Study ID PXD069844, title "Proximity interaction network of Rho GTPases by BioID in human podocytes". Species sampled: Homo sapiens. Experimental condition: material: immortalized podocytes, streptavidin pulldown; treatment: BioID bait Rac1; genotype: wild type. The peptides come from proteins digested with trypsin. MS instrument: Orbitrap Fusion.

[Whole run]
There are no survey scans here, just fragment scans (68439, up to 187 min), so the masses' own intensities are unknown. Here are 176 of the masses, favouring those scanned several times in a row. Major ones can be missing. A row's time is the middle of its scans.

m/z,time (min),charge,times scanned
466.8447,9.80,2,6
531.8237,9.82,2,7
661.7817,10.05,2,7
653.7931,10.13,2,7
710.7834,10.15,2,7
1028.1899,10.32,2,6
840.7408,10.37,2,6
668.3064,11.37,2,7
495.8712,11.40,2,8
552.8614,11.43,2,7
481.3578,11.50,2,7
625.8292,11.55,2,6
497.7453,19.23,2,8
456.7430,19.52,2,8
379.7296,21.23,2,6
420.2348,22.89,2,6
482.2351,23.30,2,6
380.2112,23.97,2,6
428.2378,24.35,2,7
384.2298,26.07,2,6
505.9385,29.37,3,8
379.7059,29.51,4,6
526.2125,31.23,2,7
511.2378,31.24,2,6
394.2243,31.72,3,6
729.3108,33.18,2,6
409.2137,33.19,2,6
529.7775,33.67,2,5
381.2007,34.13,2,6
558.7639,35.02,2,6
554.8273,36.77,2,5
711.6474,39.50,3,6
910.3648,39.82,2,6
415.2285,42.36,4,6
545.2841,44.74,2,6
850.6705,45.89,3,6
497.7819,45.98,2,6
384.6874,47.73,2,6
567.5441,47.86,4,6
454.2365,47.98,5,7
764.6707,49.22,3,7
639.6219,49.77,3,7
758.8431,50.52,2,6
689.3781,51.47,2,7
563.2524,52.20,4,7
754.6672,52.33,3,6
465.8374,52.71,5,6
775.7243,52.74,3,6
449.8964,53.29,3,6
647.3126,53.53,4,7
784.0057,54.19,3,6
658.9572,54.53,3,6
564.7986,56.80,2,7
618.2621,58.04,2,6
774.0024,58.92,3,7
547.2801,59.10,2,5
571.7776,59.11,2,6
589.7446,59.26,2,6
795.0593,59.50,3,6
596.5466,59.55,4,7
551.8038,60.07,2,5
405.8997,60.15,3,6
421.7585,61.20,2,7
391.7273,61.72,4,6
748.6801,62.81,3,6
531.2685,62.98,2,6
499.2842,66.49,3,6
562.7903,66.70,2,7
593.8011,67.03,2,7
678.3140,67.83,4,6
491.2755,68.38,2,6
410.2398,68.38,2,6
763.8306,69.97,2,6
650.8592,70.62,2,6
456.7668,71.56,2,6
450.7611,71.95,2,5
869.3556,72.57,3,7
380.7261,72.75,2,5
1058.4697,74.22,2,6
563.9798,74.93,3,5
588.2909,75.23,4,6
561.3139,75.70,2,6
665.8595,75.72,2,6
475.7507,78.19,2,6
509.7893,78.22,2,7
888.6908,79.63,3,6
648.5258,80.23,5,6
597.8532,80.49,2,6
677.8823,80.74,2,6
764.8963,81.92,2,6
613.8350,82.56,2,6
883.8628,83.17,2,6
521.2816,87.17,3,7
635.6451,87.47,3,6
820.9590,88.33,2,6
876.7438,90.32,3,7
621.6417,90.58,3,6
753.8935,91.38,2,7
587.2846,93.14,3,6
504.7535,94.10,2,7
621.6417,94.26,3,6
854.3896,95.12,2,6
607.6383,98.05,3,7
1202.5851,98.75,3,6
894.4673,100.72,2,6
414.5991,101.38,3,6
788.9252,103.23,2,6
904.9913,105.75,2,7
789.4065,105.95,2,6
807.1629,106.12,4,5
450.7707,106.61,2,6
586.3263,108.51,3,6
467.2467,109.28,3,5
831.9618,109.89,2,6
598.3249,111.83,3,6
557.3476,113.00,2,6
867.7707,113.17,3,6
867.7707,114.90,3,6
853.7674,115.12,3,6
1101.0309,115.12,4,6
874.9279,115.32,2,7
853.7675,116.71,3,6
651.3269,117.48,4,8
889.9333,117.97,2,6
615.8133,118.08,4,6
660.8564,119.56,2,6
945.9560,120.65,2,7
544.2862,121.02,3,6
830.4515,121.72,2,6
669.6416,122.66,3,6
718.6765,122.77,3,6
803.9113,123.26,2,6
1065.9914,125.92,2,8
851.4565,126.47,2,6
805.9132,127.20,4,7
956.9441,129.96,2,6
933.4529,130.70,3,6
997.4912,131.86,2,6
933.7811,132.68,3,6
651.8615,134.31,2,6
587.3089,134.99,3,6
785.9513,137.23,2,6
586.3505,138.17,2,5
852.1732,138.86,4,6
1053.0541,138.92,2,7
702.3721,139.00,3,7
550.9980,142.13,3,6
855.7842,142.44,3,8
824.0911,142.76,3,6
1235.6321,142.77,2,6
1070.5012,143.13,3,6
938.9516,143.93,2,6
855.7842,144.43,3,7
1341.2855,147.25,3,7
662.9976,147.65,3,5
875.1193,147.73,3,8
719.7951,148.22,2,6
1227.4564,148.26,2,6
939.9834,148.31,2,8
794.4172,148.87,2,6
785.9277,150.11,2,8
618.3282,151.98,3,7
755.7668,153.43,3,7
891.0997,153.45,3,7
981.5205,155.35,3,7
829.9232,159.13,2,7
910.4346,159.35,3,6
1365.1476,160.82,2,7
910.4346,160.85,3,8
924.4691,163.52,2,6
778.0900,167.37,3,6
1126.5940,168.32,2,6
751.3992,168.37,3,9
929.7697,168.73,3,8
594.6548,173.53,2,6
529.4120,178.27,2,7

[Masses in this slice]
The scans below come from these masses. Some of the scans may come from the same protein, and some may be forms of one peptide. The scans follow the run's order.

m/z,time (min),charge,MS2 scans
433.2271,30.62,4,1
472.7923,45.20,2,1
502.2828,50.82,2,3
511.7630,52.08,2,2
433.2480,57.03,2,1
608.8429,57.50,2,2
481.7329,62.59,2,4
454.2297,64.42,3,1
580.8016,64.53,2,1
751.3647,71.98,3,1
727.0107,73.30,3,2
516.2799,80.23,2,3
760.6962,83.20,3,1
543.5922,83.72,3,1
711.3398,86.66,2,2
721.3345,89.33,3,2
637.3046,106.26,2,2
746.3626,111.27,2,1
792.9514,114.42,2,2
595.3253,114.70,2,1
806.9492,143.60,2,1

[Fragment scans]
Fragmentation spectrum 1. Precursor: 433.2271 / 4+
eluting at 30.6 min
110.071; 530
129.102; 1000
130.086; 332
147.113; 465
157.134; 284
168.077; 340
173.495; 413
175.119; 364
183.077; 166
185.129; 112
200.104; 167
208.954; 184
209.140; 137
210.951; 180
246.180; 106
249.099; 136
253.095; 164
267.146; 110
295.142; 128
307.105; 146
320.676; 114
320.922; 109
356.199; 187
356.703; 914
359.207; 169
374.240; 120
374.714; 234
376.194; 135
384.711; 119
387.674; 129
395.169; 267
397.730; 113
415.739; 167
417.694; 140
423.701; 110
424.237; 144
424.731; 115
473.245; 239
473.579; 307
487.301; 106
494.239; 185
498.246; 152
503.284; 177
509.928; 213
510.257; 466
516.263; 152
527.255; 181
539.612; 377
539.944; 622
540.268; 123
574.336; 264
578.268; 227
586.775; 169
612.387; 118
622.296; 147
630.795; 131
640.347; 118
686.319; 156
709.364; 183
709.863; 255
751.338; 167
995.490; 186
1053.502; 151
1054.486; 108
Best hit: LAQHVK(cm)PEEHEQVK, leaning, 70%
Source protein: Uveal autoantigen with coiled-coil domains and ankyrin repeats (UACA, Q9BZF9), if the peptide is right
Peak labels: y1 = 147.113 | y2 = 246.180 | y3 = 374.240 | y4 = 503.284 | y5 = 640.347 | y5(2+) = 320.676 | y8 = 995.490 | y8(2+) = 498.246 | y11(2+) = 709.364 | y11(3+) = 473.245 | y13(3+) = 539.612 | b2 = 185.129 | y1-H2O = 129.102 | y1-NH3 = 130.086 | y6-H2O(2+) = 376.194 | b6-H2O(2+) = 359.207 | a2 = 157.134 | int(HEQ) = 395.169 | int(HEQV) = 494.239 | imm H = 110.071 | y11(3+)+i = 473.579 | y13(3+)+i = 539.944 | y11(2+)+i = 709.863

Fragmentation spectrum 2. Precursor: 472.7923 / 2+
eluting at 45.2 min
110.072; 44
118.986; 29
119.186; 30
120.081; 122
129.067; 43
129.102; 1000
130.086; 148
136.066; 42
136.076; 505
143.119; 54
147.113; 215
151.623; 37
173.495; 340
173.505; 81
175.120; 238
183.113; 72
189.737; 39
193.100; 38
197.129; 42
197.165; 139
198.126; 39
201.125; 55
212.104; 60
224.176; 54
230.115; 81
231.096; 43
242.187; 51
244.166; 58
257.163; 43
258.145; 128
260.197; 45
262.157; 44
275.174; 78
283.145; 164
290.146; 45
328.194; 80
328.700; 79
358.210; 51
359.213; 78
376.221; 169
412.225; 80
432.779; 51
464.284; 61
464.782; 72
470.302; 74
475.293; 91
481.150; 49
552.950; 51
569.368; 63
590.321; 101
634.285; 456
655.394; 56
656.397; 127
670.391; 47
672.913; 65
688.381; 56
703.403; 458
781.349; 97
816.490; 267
Best hit: KLLDVTQK, confident, 99%
Source protein: Uveal autoantigen with coiled-coil domains and ankyrin repeats (UACA, Q9BZF9)
Peak labels: y1 = 147.113 | y2 = 275.174 | y3 = 376.221 | y4 = 475.293 | y5 = 590.321 | y6 = 703.403 | y7 = 816.490 | b2 = 242.187 | b4 = 470.302 | b5 = 569.368 | y1-H2O = 129.102 | y1-NH3 = 130.086 | y2-H2O = 257.163 | y2-NH3 = 258.145 | y3-H2O = 358.210 | b2-H2O = 224.176 | p-NH3(2+) = 464.284 | p-NH3(2+)+i = 464.782

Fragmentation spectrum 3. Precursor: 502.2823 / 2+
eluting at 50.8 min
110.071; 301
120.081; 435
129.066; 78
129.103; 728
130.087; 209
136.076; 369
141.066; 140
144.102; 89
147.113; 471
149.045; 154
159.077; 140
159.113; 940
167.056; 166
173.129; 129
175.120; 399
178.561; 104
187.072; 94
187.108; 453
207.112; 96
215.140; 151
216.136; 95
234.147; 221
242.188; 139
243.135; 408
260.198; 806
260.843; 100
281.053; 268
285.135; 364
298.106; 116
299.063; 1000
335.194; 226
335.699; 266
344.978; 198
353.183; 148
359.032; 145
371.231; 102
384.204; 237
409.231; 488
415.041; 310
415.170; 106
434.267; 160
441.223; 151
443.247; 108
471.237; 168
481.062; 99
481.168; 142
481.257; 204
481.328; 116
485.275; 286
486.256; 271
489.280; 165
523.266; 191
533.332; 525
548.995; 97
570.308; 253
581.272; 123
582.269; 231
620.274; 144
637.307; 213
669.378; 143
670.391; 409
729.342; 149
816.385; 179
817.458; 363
Best hit: SVFHVVTSK, confident, 99%
Source protein: Uveal autoantigen with coiled-coil domains and ankyrin repeats (UACA, Q9BZF9)
Peak labels: y1 = 147.113 | y2 = 234.147 | y3 = 335.194 | y4 = 434.267 | y5 = 533.332 | y6 = 670.391 | y6(2+) = 335.699 | y7 = 817.458 | y7(2+) = 409.231 | b2 = 187.108 | b4 = 471.237 | b5 = 570.308 | b6 = 669.378 | y1-H2O = 129.103 | y1-NH3 = 130.087 | y2-H2O = 216.136 | a2 = 159.113 | int(VFH) = 384.204 | imm H = 110.071 | imm F = 120.081

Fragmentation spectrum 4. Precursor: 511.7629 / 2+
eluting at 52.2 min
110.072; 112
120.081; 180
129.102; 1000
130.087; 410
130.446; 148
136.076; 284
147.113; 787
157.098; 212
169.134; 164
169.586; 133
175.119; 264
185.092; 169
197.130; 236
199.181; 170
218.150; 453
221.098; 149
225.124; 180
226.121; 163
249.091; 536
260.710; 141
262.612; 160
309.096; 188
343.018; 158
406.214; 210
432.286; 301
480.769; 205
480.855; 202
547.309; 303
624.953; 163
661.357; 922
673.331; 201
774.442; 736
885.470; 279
Best hit: M(ox)TLNDTLAK, confident, 99%
Source protein: Uveal autoantigen with coiled-coil domains and ankyrin repeats (UACA, Q9BZF9)
Peak labels: y1 = 147.113 | y2 = 218.150 | y4 = 432.286 | y5 = 547.309 | y6 = 661.357 | y7 = 774.442 | b2 = 249.091 | y1-H2O = 129.102 | y1-NH3 = 130.087 | b2-CH4SO = 185.092 | a2 = 221.098

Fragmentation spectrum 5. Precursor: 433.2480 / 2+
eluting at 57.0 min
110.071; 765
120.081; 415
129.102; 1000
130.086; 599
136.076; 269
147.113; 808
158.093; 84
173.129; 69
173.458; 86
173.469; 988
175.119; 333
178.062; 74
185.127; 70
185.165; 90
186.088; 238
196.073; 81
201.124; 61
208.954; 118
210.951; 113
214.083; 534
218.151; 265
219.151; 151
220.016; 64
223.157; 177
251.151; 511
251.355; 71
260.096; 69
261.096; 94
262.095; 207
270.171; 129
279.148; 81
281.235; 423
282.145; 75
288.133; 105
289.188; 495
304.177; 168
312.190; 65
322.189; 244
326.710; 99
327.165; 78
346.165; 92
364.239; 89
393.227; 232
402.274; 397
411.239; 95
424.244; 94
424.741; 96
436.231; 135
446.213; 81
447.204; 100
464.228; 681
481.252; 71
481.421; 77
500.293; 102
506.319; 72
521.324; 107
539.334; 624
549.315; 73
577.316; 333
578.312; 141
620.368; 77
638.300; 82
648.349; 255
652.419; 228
Best hit: (fo)-NALHLAAK, fairly confident, 85%
Source protein: Uveal autoantigen with coiled-coil domains and ankyrin repeats (UACA, Q9BZF9) (or a close relative)
Peak labels: y1 = 147.113 | y2 = 218.151 | y3 = 289.188 | y4 = 402.274 | y5 = 539.334 | y5(2+) = 270.171 | y6 = 652.419 | y6(2+) = 326.710 | b2 = 214.083 | b3 = 327.165 | b4 = 464.228 | b5 = 577.316 | b6 = 648.349 | y1-H2O = 129.102 | y1-NH3 = 130.086 | y2-NH3 = 201.124 | b2-H2O = 196.073 | b4-H2O = 446.213 | b4-NH3 = 447.204 | a2 = 186.088 | a4 = 436.231 | a5 = 549.315 | p-H2O(2+) = 424.244 | p-NH3(2+) = 424.741 | int(LH-CO) = 223.157 | int(LH) = 251.151 | int(ALH) = 322.189 | int(LHL) = 364.239 | int(HLAA) = 393.227 | imm H = 110.071

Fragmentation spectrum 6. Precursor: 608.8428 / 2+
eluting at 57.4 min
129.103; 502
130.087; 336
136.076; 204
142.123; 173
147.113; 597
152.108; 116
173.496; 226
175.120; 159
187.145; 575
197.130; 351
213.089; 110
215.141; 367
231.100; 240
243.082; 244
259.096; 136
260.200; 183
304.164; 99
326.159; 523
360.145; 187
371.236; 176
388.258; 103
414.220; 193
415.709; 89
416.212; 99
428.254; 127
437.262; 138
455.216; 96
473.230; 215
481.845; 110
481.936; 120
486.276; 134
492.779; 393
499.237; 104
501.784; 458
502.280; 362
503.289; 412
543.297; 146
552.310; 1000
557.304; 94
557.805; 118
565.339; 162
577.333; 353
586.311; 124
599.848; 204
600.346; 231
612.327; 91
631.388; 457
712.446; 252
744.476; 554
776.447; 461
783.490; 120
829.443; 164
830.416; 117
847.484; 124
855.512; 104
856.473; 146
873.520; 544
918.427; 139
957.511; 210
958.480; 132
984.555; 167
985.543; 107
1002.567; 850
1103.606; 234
Best hit: LTEELKDQLK, confident, 99%
Source protein: Uveal autoantigen with coiled-coil domains and ankyrin repeats (UACA, Q9BZF9)
Peak labels: y1 = 147.113 | y2 = 260.200 | y3 = 388.258 | y4 = 503.289 | y5 = 631.388 | y6 = 744.476 | y7 = 873.520 | y7(2+) = 437.262 | y8 = 1002.567 | y8(2+) = 501.784 | y9 = 1103.606 | y9(2+) = 552.310 | b2 = 215.141 | b4 = 473.230 | b5 = 586.311 | b7 = 829.443 | b8 = 957.511 | y1-H2O = 129.103 | y1-NH3 = 130.087 | y3-NH3 = 371.236 | y7-H2O = 855.512 | y7-NH3 = 856.473 | y7-H2O(2+) = 428.254 | y8-H2O = 984.555 | y8-NH3 = 985.543 | y8-H2O(2+) = 492.779 | y9-H2O(2+) = 543.297 | b2-H2O = 197.130 | b4-H2O = 455.216 | a2 = 187.145 | p-H2O(2+) = 599.848 | p-NH3(2+) = 600.346 | int(TE-H2O) = 213.089 | int(TE) = 231.100 | int(EE) = 259.096 | int(TEE) = 360.145

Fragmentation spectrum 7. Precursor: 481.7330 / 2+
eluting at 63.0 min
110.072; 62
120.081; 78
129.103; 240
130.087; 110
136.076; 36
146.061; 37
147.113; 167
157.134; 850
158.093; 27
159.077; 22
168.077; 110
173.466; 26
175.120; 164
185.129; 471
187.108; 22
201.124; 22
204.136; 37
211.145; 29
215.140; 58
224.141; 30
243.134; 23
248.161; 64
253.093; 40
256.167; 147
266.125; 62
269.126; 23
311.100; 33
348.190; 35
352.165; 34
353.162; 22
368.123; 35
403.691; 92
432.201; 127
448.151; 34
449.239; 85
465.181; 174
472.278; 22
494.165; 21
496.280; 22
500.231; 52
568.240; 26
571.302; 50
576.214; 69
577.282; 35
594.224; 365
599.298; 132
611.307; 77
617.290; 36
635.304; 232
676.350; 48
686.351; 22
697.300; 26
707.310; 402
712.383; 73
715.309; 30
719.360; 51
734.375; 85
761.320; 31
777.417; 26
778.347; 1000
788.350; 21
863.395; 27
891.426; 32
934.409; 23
Best hit: ALALEC(cm)ER, confident, 99%
Source protein: Uveal autoantigen with coiled-coil domains and ankyrin repeats (UACA, Q9BZF9)
Peak labels: y1 = 175.120 | y3 = 465.181 | y4 = 594.224 | y5 = 707.310 | y6 = 778.347 | y7 = 891.426 | b2 = 185.129 | b3 = 256.167 | b7 = 788.350 | y1-NH3 = 158.093 | y3-NH3 = 448.151 | y4-H2O = 576.214 | y6-NH3 = 761.320 | a2 = 157.134 | int(LE-CO) = 215.140 | int(LE) = 243.134

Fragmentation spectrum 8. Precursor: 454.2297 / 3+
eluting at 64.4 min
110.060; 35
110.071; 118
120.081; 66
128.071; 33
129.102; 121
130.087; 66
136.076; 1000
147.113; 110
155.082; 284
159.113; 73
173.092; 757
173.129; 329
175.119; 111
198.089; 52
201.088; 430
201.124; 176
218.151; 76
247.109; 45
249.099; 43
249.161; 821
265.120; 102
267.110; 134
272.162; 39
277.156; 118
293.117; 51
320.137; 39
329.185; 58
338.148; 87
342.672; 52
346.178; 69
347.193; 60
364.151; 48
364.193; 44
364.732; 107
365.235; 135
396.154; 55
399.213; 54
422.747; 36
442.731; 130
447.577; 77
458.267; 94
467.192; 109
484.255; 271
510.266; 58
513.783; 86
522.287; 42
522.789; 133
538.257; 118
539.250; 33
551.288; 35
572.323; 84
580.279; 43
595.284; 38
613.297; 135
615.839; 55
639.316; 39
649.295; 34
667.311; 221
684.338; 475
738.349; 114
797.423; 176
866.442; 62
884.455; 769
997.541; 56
Best hit: AEYISLAEHEAK, confident, 99%
Source protein: Uveal autoantigen with coiled-coil domains and ankyrin repeats (UACA, Q9BZF9)
Peak labels: y1 = 147.113 | y2 = 218.151 | y3 = 347.193 | y4 = 484.255 | y5 = 613.297 | y6 = 684.338 | y6(2+) = 342.672 | y7 = 797.423 | y7(2+) = 399.213 | y8 = 884.455 | y8(2+) = 442.731 | y9 = 997.541 | b2 = 201.088 | b3 = 364.151 | y1-H2O = 129.102 | y1-NH3 = 130.087 | y2-NH3 = 201.124 | y3-H2O = 329.185 | y5-H2O = 595.284 | y6-NH3 = 667.311 | y8-H2O = 866.442 | a2 = 173.092 | int(EH-H2O) = 249.099 | int(YI-CO) = 249.161 | int(EY-CO) = 265.120 | int(EH) = 267.110 | int(SLA) = 272.162 | int(YI) = 277.156 | int(EY) = 293.117 | int(AEH-H2O) = 320.137 | int(AEH) = 338.148 | int(EHE) = 396.154 | int(AEHE) = 467.192 | imm H = 110.071 | imm Y = 136.076

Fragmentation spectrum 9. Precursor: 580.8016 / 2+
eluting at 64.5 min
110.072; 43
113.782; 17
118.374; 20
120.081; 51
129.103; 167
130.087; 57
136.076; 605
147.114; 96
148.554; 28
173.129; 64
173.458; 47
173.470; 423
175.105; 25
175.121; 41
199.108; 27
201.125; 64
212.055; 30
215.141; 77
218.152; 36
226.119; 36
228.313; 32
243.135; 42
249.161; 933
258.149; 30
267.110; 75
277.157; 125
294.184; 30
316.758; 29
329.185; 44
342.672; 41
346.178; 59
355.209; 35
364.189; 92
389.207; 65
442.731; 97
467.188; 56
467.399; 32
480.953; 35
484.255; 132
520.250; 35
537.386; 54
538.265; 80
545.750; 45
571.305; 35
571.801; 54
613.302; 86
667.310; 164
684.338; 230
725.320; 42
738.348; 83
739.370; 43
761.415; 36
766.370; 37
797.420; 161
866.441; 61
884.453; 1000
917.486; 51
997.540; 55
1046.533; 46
Relative to scan 8, this peptide measures about 200.08 Da lighter. Shared peaks include that scan's y4, y5, y6, y6(2+), y7, y8, y8(2+) and y9.
Best hit: YISLAEHEAK, confident, 99%
Source protein: Uveal autoantigen with coiled-coil domains and ankyrin repeats (UACA, Q9BZF9)
Peak labels: y1 = 147.114 | y2 = 218.152 | y4 = 484.255 | y5 = 613.302 | y6 = 684.338 | y6(2+) = 342.672 | y7 = 797.420 | y8 = 884.453 | y8(2+) = 442.731 | y9 = 997.540 | b2 = 277.157 | b3 = 364.189 | y1-H2O = 129.103 | y1-NH3 = 130.087 | y2-NH3 = 201.125 | y3-H2O = 329.185 | y6-NH3 = 667.310 | y8-H2O = 866.441 | b3-H2O = 346.178 | a2 = 249.161 | p-H2O(2+) = 571.801 | int(EH) = 267.110 | int(AEHE) = 467.188 | imm H = 110.072 | imm Y = 136.076

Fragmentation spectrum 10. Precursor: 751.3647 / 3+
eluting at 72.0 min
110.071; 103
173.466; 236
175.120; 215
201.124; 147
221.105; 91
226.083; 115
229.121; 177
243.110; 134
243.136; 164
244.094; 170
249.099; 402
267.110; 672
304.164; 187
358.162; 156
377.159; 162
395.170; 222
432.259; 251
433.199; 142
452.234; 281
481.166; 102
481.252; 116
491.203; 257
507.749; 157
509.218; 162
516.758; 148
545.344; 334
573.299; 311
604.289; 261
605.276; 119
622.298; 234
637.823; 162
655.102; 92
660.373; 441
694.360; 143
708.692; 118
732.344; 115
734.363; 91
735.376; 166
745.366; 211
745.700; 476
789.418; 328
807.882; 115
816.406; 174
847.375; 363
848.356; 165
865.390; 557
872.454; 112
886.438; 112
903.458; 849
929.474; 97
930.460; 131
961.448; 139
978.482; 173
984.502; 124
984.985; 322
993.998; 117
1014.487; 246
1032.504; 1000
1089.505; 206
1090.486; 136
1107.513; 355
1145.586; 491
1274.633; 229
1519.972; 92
Best hit: EHQNIQDLEIENEDLKER, confident, 99%
Source protein: Uveal autoantigen with coiled-coil domains and ankyrin repeats (UACA, Q9BZF9)
Peak labels: y1 = 175.120 | y2 = 304.164 | y3 = 432.259 | y4 = 545.344 | y5 = 660.373 | y6 = 789.418 | y7 = 903.458 | y7(2+) = 452.234 | y8 = 1032.504 | y8(2+) = 516.758 | y9 = 1145.586 | y9(2+) = 573.299 | y10 = 1274.633 | y10(2+) = 637.823 | y11(2+) = 694.360 | y14(2+) = 872.454 | y15(2+) = 929.474 | b2 = 267.110 | b3 = 395.170 | b4 = 509.218 | b5 = 622.298 | b7 = 865.390 | b7(2+) = 433.199 | b8 = 978.482 | b9 = 1107.513 | b12(2+) = 732.344 | y7-NH3 = 886.438 | y8-H2O = 1014.487 | y8-H2O(2+) = 507.749 | y16-H2O(2+) = 984.502 | y16-NH3(2+) = 984.985 | b2-H2O = 249.099 | b3-H2O = 377.159 | b4-H2O = 491.203 | b5-H2O = 604.289 | b5-NH3 = 605.276 | b7-H2O = 847.375 | b7-NH3 = 848.356 | b8-NH3 = 961.448 | b9-H2O = 1089.505 | b9-NH3 = 1090.486 | p-H2O(3+) = 745.366 | p-NH3(3+) = 745.700 | int(DL-CO) = 201.124 | int(DL) = 229.121 | int(QN) = 243.110 | int(LE) = 243.136 | int(QD) = 244.094 | int(DLE) = 358.162 | imm H = 110.071

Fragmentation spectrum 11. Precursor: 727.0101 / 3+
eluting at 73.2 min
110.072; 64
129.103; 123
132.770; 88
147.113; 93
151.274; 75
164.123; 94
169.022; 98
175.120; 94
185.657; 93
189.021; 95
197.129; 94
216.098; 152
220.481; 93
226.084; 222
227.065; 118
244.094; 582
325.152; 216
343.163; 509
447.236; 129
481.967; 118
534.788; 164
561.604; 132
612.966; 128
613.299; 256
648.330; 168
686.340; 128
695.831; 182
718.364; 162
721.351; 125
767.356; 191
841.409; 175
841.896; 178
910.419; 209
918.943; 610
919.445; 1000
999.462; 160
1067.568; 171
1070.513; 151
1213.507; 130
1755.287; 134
Best hit: QDVPGPASSGAAAASAHAADWNK, fairly confident, 90%
Source protein: Uveal autoantigen with coiled-coil domains and ankyrin repeats (UACA, Q9BZF9)
Peak labels: y1 = 147.113 | y3 = 447.236 | y7 = 841.409 | y9 = 999.462 | y10 = 1070.513 | y18(2+) = 841.896 | y20(2+) = 918.943 | y20(3+) = 612.966 | b2 = 244.094 | b3 = 343.163 | y1-H2O = 129.103 | y20-NH3(2+) = 910.419 | b2-H2O = 226.084 | b2-NH3 = 227.065 | b3-H2O = 325.152 | a2 = 216.098 | int(VP) = 197.129 | imm H = 110.072 | y20(3+)+i = 613.299 | y20(2+)+i = 919.445

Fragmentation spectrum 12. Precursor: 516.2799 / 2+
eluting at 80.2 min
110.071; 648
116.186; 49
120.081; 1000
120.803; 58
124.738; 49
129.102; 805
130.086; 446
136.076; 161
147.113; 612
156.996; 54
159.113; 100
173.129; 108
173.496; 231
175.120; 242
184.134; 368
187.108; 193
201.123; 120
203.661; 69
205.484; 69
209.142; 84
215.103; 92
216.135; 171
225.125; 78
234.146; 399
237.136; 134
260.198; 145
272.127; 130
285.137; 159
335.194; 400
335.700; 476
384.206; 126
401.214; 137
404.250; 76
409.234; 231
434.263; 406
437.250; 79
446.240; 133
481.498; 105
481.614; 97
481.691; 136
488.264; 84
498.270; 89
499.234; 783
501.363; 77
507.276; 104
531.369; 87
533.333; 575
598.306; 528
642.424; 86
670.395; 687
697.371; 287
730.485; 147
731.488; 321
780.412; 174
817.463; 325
Against scan 3, this peptide measures about 28.00 Da heavier. Shared peaks include scan 3's y2, y3, y4, y5, y6, y6(2+), y7 and y7(2+). Shifted by that mass: that scan's b2 to 215.103, b4 to 499.234, b5 to 598.306, b6 to 697.371.
Best hit: (fo)-SVFHVVTSK, leaning, 70%; or S(fo)VFHVVTSK, doubtful, 15%
The fragments leave the site open.
Source protein: Uveal autoantigen with coiled-coil domains and ankyrin repeats (UACA, Q9BZF9)
Peak labels for the first candidate: y1 = 147.113 | y2 = 234.146 | y3 = 335.194 | y4 = 434.263 | y5 = 533.333 | y6 = 670.395 | y6(2+) = 335.700 | y7 = 817.463 | y7(2+) = 409.234 | b2 = 215.103 | b4 = 499.234 | b5 = 598.306 | b6 = 697.371 | y1-H2O = 129.102 | y1-NH3 = 130.086 | y2-H2O = 216.135 | b7-H2O = 780.412 | a2 = 187.108 | p-H2O(2+) = 507.276 | int(VT-CO) = 173.129 | int(VT) = 201.123 | int(HV-CO) = 209.142 | int(HV) = 237.136 | int(FH) = 285.137 | int(VFH) = 384.206 | int(HVVT) = 437.250 | imm H = 110.071 | imm F = 120.081

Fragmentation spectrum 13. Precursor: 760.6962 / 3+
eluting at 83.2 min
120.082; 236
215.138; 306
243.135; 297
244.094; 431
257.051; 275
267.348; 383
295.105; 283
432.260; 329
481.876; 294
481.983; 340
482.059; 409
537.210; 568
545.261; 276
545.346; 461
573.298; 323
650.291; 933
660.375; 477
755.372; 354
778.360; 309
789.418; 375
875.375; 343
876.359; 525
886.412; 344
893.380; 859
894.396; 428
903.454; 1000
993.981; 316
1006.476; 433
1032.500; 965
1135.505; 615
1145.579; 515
Compared with scan 10, the neutral mass is about 27.99 Da heavier. Recurring here: that scan's y3, y4, y5, y6, y7, y8, y9 and y9(2+). Moved by the same mass: scan 10's b2 to 295.105, b4 to 537.210, b5 to 650.291, b7 to 893.380, b8 to 1006.476.
Best hit: (fo)-EHQNIQDLEIENEDLKER, leaning, 75%
Source protein: Uveal autoantigen with coiled-coil domains and ankyrin repeats (UACA, Q9BZF9), if the peptide is right
Peak labels: y3 = 432.260 | y4 = 545.346 | y5 = 660.375 | y6 = 789.418 | y7 = 903.454 | y8 = 1032.500 | y9 = 1145.579 | y9(2+) = 573.298 | b2 = 295.105 | b4 = 537.210 | b5 = 650.291 | b6 = 778.360 | b7 = 893.380 | b8 = 1006.476 | b9 = 1135.505 | b7-H2O = 875.375 | b7-NH3 = 876.359 | int(LE) = 243.135 | int(QD) = 244.094

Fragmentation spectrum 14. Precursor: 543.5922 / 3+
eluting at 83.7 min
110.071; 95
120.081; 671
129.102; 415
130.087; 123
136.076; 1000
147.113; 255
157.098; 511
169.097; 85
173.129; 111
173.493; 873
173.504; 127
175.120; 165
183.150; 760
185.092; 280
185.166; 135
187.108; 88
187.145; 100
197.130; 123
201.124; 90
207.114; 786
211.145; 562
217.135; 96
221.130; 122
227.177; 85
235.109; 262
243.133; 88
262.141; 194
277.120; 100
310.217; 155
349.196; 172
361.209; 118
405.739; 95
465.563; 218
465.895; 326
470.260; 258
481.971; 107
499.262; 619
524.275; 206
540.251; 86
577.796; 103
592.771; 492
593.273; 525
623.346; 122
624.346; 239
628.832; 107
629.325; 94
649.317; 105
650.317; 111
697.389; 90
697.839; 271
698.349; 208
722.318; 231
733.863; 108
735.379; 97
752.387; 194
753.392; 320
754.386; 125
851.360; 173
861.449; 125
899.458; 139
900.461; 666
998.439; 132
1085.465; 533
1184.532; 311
Best hit: YAPIVSFEEC(cm)ERK, confident, 99%
Source protein: Uveal autoantigen with coiled-coil domains and ankyrin repeats (UACA, Q9BZF9)
Peak labels: y1 = 147.113 | y4 = 593.273 | y5 = 722.318 | y6 = 851.360 | y7 = 998.439 | y8 = 1085.465 | y9 = 1184.532 | y9(2+) = 592.771 | y10(2+) = 649.317 | y11(2+) = 697.839 | y11(3+) = 465.563 | b2 = 235.109 | y1-H2O = 129.102 | y1-NH3 = 130.087 | a2 = 207.114 | int(PIV) = 310.217 | imm F = 120.081 | imm Y = 136.076 | y11(3+)+i = 465.895
Probable second peptide in the scan: SPFEVYVDK [z=2] - b2 = 185.092 | y2 = 262.141 | y3 = 361.209 | y4 = 524.275 | y5 = 623.346 | y6 = 752.387 | y7 = 899.458

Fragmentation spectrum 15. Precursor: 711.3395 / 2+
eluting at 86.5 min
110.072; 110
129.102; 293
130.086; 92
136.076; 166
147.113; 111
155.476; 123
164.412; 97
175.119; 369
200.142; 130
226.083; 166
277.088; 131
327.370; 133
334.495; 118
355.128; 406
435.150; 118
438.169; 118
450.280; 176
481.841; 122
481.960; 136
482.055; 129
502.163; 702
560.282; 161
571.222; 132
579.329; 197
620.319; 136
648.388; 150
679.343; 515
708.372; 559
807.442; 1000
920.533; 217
Best hit: (pyro)-QNEM(ox)IVEEFKR, confident, 99%
Source protein: Uveal autoantigen with coiled-coil domains and ankyrin repeats (UACA, Q9BZF9)
Peak labels: y1 = 175.119 | y3 = 450.280 | y4 = 579.329 | y5 = 708.372 | y6 = 807.442 | y7 = 920.533 | b2 = 226.083 | b3 = 355.128 | b4 = 502.163 | p-CH4SO(2+) = 679.343 | int(EM(ox)) = 277.088

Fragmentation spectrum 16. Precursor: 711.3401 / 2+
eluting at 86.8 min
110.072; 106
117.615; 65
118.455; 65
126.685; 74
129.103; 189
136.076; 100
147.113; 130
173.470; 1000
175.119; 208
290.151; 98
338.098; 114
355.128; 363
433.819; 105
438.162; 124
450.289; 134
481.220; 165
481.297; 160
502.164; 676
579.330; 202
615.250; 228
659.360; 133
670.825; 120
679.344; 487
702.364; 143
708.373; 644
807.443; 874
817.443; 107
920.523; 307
The same precursor as scan 15 and at about the same time. Recurring here: that scan's b3, b4, y1, y3, y4, y5, y6 and y7.
Best hit: (pyro)-QNEM(ox)IVEEFKR, confident, 99%
Source protein: Uveal autoantigen with coiled-coil domains and ankyrin repeats (UACA, Q9BZF9)
Peak labels: y1 = 175.119 | y3 = 450.289 | y4 = 579.330 | y5 = 708.373 | y6 = 807.443 | y7 = 920.523 | b3 = 355.128 | b4 = 502.164 | b5 = 615.250 | b3-NH3 = 338.098 | b4-CH4SO = 438.162 | p-CH4SO(2+) = 679.344

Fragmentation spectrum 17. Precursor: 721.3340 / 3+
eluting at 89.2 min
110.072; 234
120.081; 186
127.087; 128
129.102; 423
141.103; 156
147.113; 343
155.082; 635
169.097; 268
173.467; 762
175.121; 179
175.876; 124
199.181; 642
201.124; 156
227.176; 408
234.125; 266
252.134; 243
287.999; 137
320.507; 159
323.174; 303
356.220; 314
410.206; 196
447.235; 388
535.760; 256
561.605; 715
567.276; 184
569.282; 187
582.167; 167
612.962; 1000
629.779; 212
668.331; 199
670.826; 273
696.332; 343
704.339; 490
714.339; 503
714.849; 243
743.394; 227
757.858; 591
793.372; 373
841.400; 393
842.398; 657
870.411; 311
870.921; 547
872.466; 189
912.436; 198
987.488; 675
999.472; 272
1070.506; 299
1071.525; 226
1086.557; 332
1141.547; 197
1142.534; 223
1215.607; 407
Relative to scan 11, the neutral mass is about 17.03 Da lighter. Recurring here: scan 11's y1, y3, y7, y9, y10 and y20(3+).
Best hit: (pyro)-QDVPGPASSGAAAASAHAADWNK, confident, 99%
Source protein: Uveal autoantigen with coiled-coil domains and ankyrin repeats (UACA, Q9BZF9)
Peak labels: y1 = 147.113 | y3 = 447.235 | y6 = 704.339 | y7 = 841.400 | y8 = 912.436 | y9 = 999.472 | y10 = 1070.506 | y10(2+) = 535.760 | y11 = 1141.547 | y14(2+) = 670.826 | y15(2+) = 714.339 | y16(2+) = 757.858 | y17(2+) = 793.372 | y19(2+) = 870.411 | y20(3+) = 612.962 | y1-H2O = 129.102 | int(PGP) = 252.134 | int(PGPA) = 323.174 | int(PGPAS) = 410.206 | imm H = 110.072 | y19(2+)+i = 870.921

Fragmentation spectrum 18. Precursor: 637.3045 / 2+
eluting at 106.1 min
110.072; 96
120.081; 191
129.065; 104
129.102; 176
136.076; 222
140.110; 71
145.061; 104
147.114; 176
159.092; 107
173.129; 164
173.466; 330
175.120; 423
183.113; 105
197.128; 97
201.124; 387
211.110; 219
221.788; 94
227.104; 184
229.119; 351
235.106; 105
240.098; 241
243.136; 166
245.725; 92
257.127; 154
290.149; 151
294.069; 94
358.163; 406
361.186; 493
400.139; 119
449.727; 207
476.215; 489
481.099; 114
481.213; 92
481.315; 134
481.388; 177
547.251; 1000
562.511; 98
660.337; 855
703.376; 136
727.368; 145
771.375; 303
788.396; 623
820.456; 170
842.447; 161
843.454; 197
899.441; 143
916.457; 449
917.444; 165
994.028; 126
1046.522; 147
Best hit: (fo)-SLEQQLADADR, fairly confident, 85%
Source protein: Uveal autoantigen with coiled-coil domains and ankyrin repeats (UACA, Q9BZF9)
Peak labels: y1 = 175.120 | y2 = 290.149 | y3 = 361.186 | y4 = 476.215 | y5 = 547.251 | y6 = 660.337 | y7 = 788.396 | y8 = 916.457 | b2 = 229.119 | b3 = 358.163 | b6 = 727.368 | y7-NH3 = 771.375 | y8-H2O(2+) = 449.727 | b2-H2O = 211.110 | a2 = 201.124 | int(LE) = 243.136 | int(QQ) = 257.127

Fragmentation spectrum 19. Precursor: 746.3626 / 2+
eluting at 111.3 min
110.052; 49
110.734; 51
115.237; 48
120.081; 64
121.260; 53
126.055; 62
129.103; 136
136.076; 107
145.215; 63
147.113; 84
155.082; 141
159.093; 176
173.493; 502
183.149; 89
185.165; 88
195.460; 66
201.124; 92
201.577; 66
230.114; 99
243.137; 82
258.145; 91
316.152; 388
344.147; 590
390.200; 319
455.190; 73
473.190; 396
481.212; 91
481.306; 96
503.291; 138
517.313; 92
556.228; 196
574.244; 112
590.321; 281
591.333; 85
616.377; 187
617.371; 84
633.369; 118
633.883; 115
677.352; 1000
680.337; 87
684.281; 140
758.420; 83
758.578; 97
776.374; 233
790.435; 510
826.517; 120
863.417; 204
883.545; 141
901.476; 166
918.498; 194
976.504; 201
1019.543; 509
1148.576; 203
Best hit: (fo)-SDLETQISSLNEK, fairly confident, 85%
Source protein: Uveal autoantigen with coiled-coil domains and ankyrin repeats (UACA, Q9BZF9)
Peak labels: y1 = 147.113 | y3 = 390.200 | y4 = 503.291 | y5 = 590.321 | y6 = 677.352 | y7 = 790.435 | y8 = 918.498 | y9 = 1019.543 | y10 = 1148.576 | b3 = 344.147 | b4 = 473.190 | b5 = 574.244 | y1-H2O = 129.103 | y2-H2O = 258.145 | y8-NH3 = 901.476 | y12-NH3(2+) = 680.337 | b5-H2O = 556.228 | b6-H2O = 684.281 | a3 = 316.152 | int(IS) = 201.124 | int(TQ) = 230.114 | int(LE) = 243.137

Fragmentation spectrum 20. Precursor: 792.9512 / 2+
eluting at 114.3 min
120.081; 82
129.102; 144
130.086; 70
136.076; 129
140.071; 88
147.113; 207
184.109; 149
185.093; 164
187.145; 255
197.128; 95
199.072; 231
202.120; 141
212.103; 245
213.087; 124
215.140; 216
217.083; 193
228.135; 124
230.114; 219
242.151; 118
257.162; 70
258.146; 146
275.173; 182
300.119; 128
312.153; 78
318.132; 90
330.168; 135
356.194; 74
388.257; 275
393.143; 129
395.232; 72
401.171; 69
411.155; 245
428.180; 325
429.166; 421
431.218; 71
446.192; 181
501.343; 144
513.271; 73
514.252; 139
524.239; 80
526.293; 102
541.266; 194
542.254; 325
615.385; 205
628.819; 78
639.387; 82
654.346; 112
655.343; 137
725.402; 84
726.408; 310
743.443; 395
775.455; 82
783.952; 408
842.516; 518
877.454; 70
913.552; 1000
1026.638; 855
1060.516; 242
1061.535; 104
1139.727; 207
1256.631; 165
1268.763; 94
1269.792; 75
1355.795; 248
Best hit: QTSEILAVQNLLQK, confident, 99%
Source protein: Uveal autoantigen with coiled-coil domains and ankyrin repeats (UACA, Q9BZF9)
Peak labels: y1 = 147.113 | y2 = 275.173 | y3 = 388.257 | y4 = 501.343 | y5 = 615.385 | y6 = 743.443 | y7 = 842.516 | y8 = 913.552 | y9 = 1026.638 | y10 = 1139.727 | y11 = 1268.763 | y12 = 1355.795 | b2 = 230.114 | b4 = 446.192 | y1-H2O = 129.102 | y1-NH3 = 130.086 | y2-H2O = 257.162 | y2-NH3 = 258.146 | b2-H2O = 212.103 | b2-NH3 = 213.087 | b3-NH3 = 300.119 | b4-H2O = 428.180 | b4-NH3 = 429.166 | b5-H2O = 541.266 | b5-NH3 = 542.254 | b6-H2O = 654.346 | a2 = 202.120 | p-H2O(2+) = 783.952 | int(SE-H2O) = 199.072 | int(SE) = 217.083 | int(VQ) = 228.135 | int(LQ) = 242.151 | int(TSE) = 318.132 | int(SEI) = 330.168 | int(QNL) = 356.194 | int(TSEI) = 431.218

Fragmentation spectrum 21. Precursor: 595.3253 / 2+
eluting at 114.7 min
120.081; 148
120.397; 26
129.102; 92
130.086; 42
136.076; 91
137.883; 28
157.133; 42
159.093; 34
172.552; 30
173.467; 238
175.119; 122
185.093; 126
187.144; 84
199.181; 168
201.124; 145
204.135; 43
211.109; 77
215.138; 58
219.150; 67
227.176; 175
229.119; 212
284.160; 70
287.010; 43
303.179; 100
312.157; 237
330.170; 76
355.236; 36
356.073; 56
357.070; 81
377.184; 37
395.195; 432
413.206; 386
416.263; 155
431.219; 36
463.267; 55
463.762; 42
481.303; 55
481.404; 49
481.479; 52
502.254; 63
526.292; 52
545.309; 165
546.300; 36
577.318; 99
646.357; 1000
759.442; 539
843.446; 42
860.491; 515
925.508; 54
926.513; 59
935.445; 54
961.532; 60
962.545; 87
Best hit: (fo)-SLTTITELQR, fairly confident, 85%
Source protein: Uveal autoantigen with coiled-coil domains and ankyrin repeats (UACA, Q9BZF9)
Peak labels: y1 = 175.119 | y2 = 303.179 | y3 = 416.263 | y4 = 545.309 | y5 = 646.357 | y6 = 759.442 | y7 = 860.491 | y8 = 961.532 | b2 = 229.119 | b3 = 330.170 | b4 = 431.219 | y7-NH3 = 843.446 | b2-H2O = 211.109 | b3-H2O = 312.157 | b4-H2O = 413.206 | b5-H2O = 526.292 | a2 = 201.124

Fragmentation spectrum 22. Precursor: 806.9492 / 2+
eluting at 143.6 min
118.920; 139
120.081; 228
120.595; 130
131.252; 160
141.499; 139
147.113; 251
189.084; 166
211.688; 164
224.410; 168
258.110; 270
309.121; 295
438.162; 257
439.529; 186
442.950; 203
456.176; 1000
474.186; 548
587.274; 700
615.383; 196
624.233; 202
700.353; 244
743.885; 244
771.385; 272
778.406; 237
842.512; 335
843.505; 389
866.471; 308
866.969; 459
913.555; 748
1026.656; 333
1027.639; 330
Against scan 20, this peptide measures about 28.00 Da heavier. Shared peaks include that scan's y1, y5, y7 and y8. Shifted by that mass: that scan's b2 to 258.110, b4 to 474.186.
Best hit: (fo)-QTSEILAVQNLLQK, fairly confident, 90%
Source protein: Uveal autoantigen with coiled-coil domains and ankyrin repeats (UACA, Q9BZF9)
Peak labels: y1 = 147.113 | y5 = 615.383 | y7 = 842.512 | y8 = 913.555 | b2 = 258.110 | b4 = 474.186 | b5 = 587.274 | b6 = 700.353 | b7 = 771.385 | b4-H2O = 456.176

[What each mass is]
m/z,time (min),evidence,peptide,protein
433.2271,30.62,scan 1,LAQHVK(cm)PEEHEQVK (uncertain),"UACA, if the peptide is right"
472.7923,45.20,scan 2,KLLDVTQK,UACA
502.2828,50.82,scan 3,SVFHVVTSK,UACA
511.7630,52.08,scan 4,M(ox)TLNDTLAK,UACA
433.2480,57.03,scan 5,(fo)-NALHLAAK,UACA (or a close relative)
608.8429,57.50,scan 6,LTEELKDQLK,UACA
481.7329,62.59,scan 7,ALALEC(cm)ER,UACA
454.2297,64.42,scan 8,AEYISLAEHEAK,UACA
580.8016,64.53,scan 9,YISLAEHEAK,UACA
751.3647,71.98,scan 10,EHQNIQDLEIENEDLKER,UACA
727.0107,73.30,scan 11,QDVPGPASSGAAAASAHAADWNK,UACA
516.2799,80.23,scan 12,(fo)-SVFHVVTSK (site uncertain),UACA
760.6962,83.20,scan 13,(fo)-EHQNIQDLEIENEDLKER (uncertain),"UACA, if the peptide is right"
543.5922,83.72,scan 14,YAPIVSFEEC(cm)ERK,UACA
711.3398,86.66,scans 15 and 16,(pyro)-QNEM(ox)IVEEFKR,UACA
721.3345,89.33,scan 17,(pyro)-QDVPGPASSGAAAASAHAADWNK,UACA
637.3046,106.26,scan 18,(fo)-SLEQQLADADR,UACA
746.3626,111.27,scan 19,(fo)-SDLETQISSLNEK,UACA
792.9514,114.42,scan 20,QTSEILAVQNLLQK,UACA
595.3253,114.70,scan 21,(fo)-SLTTITELQR,UACA
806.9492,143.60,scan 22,(fo)-QTSEILAVQNLLQK,UACA

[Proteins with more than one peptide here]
- Scans 2, 3, 4, 5, 6, 7, 8, 9, 10, 11, 12, 14, 15, 16, 17, 18, 19, 20, 21 and 22: 16 peptides of Uveal autoantigen with coiled-coil domains and ankyrin repeats (UACA, Q9BZF9). These scans cover residues 11-33, 70-78, 103-110, 292-309, 476-483, 538-547, 569-579, 767-774, 870-878, 920-931, 985-997, 1096-1109, 1234-1246, 1296-1305 and 1365-1375 of its 1416 residues. 1 of the peptides could also come from a close relative. Scans 1 and 13 may belong here too.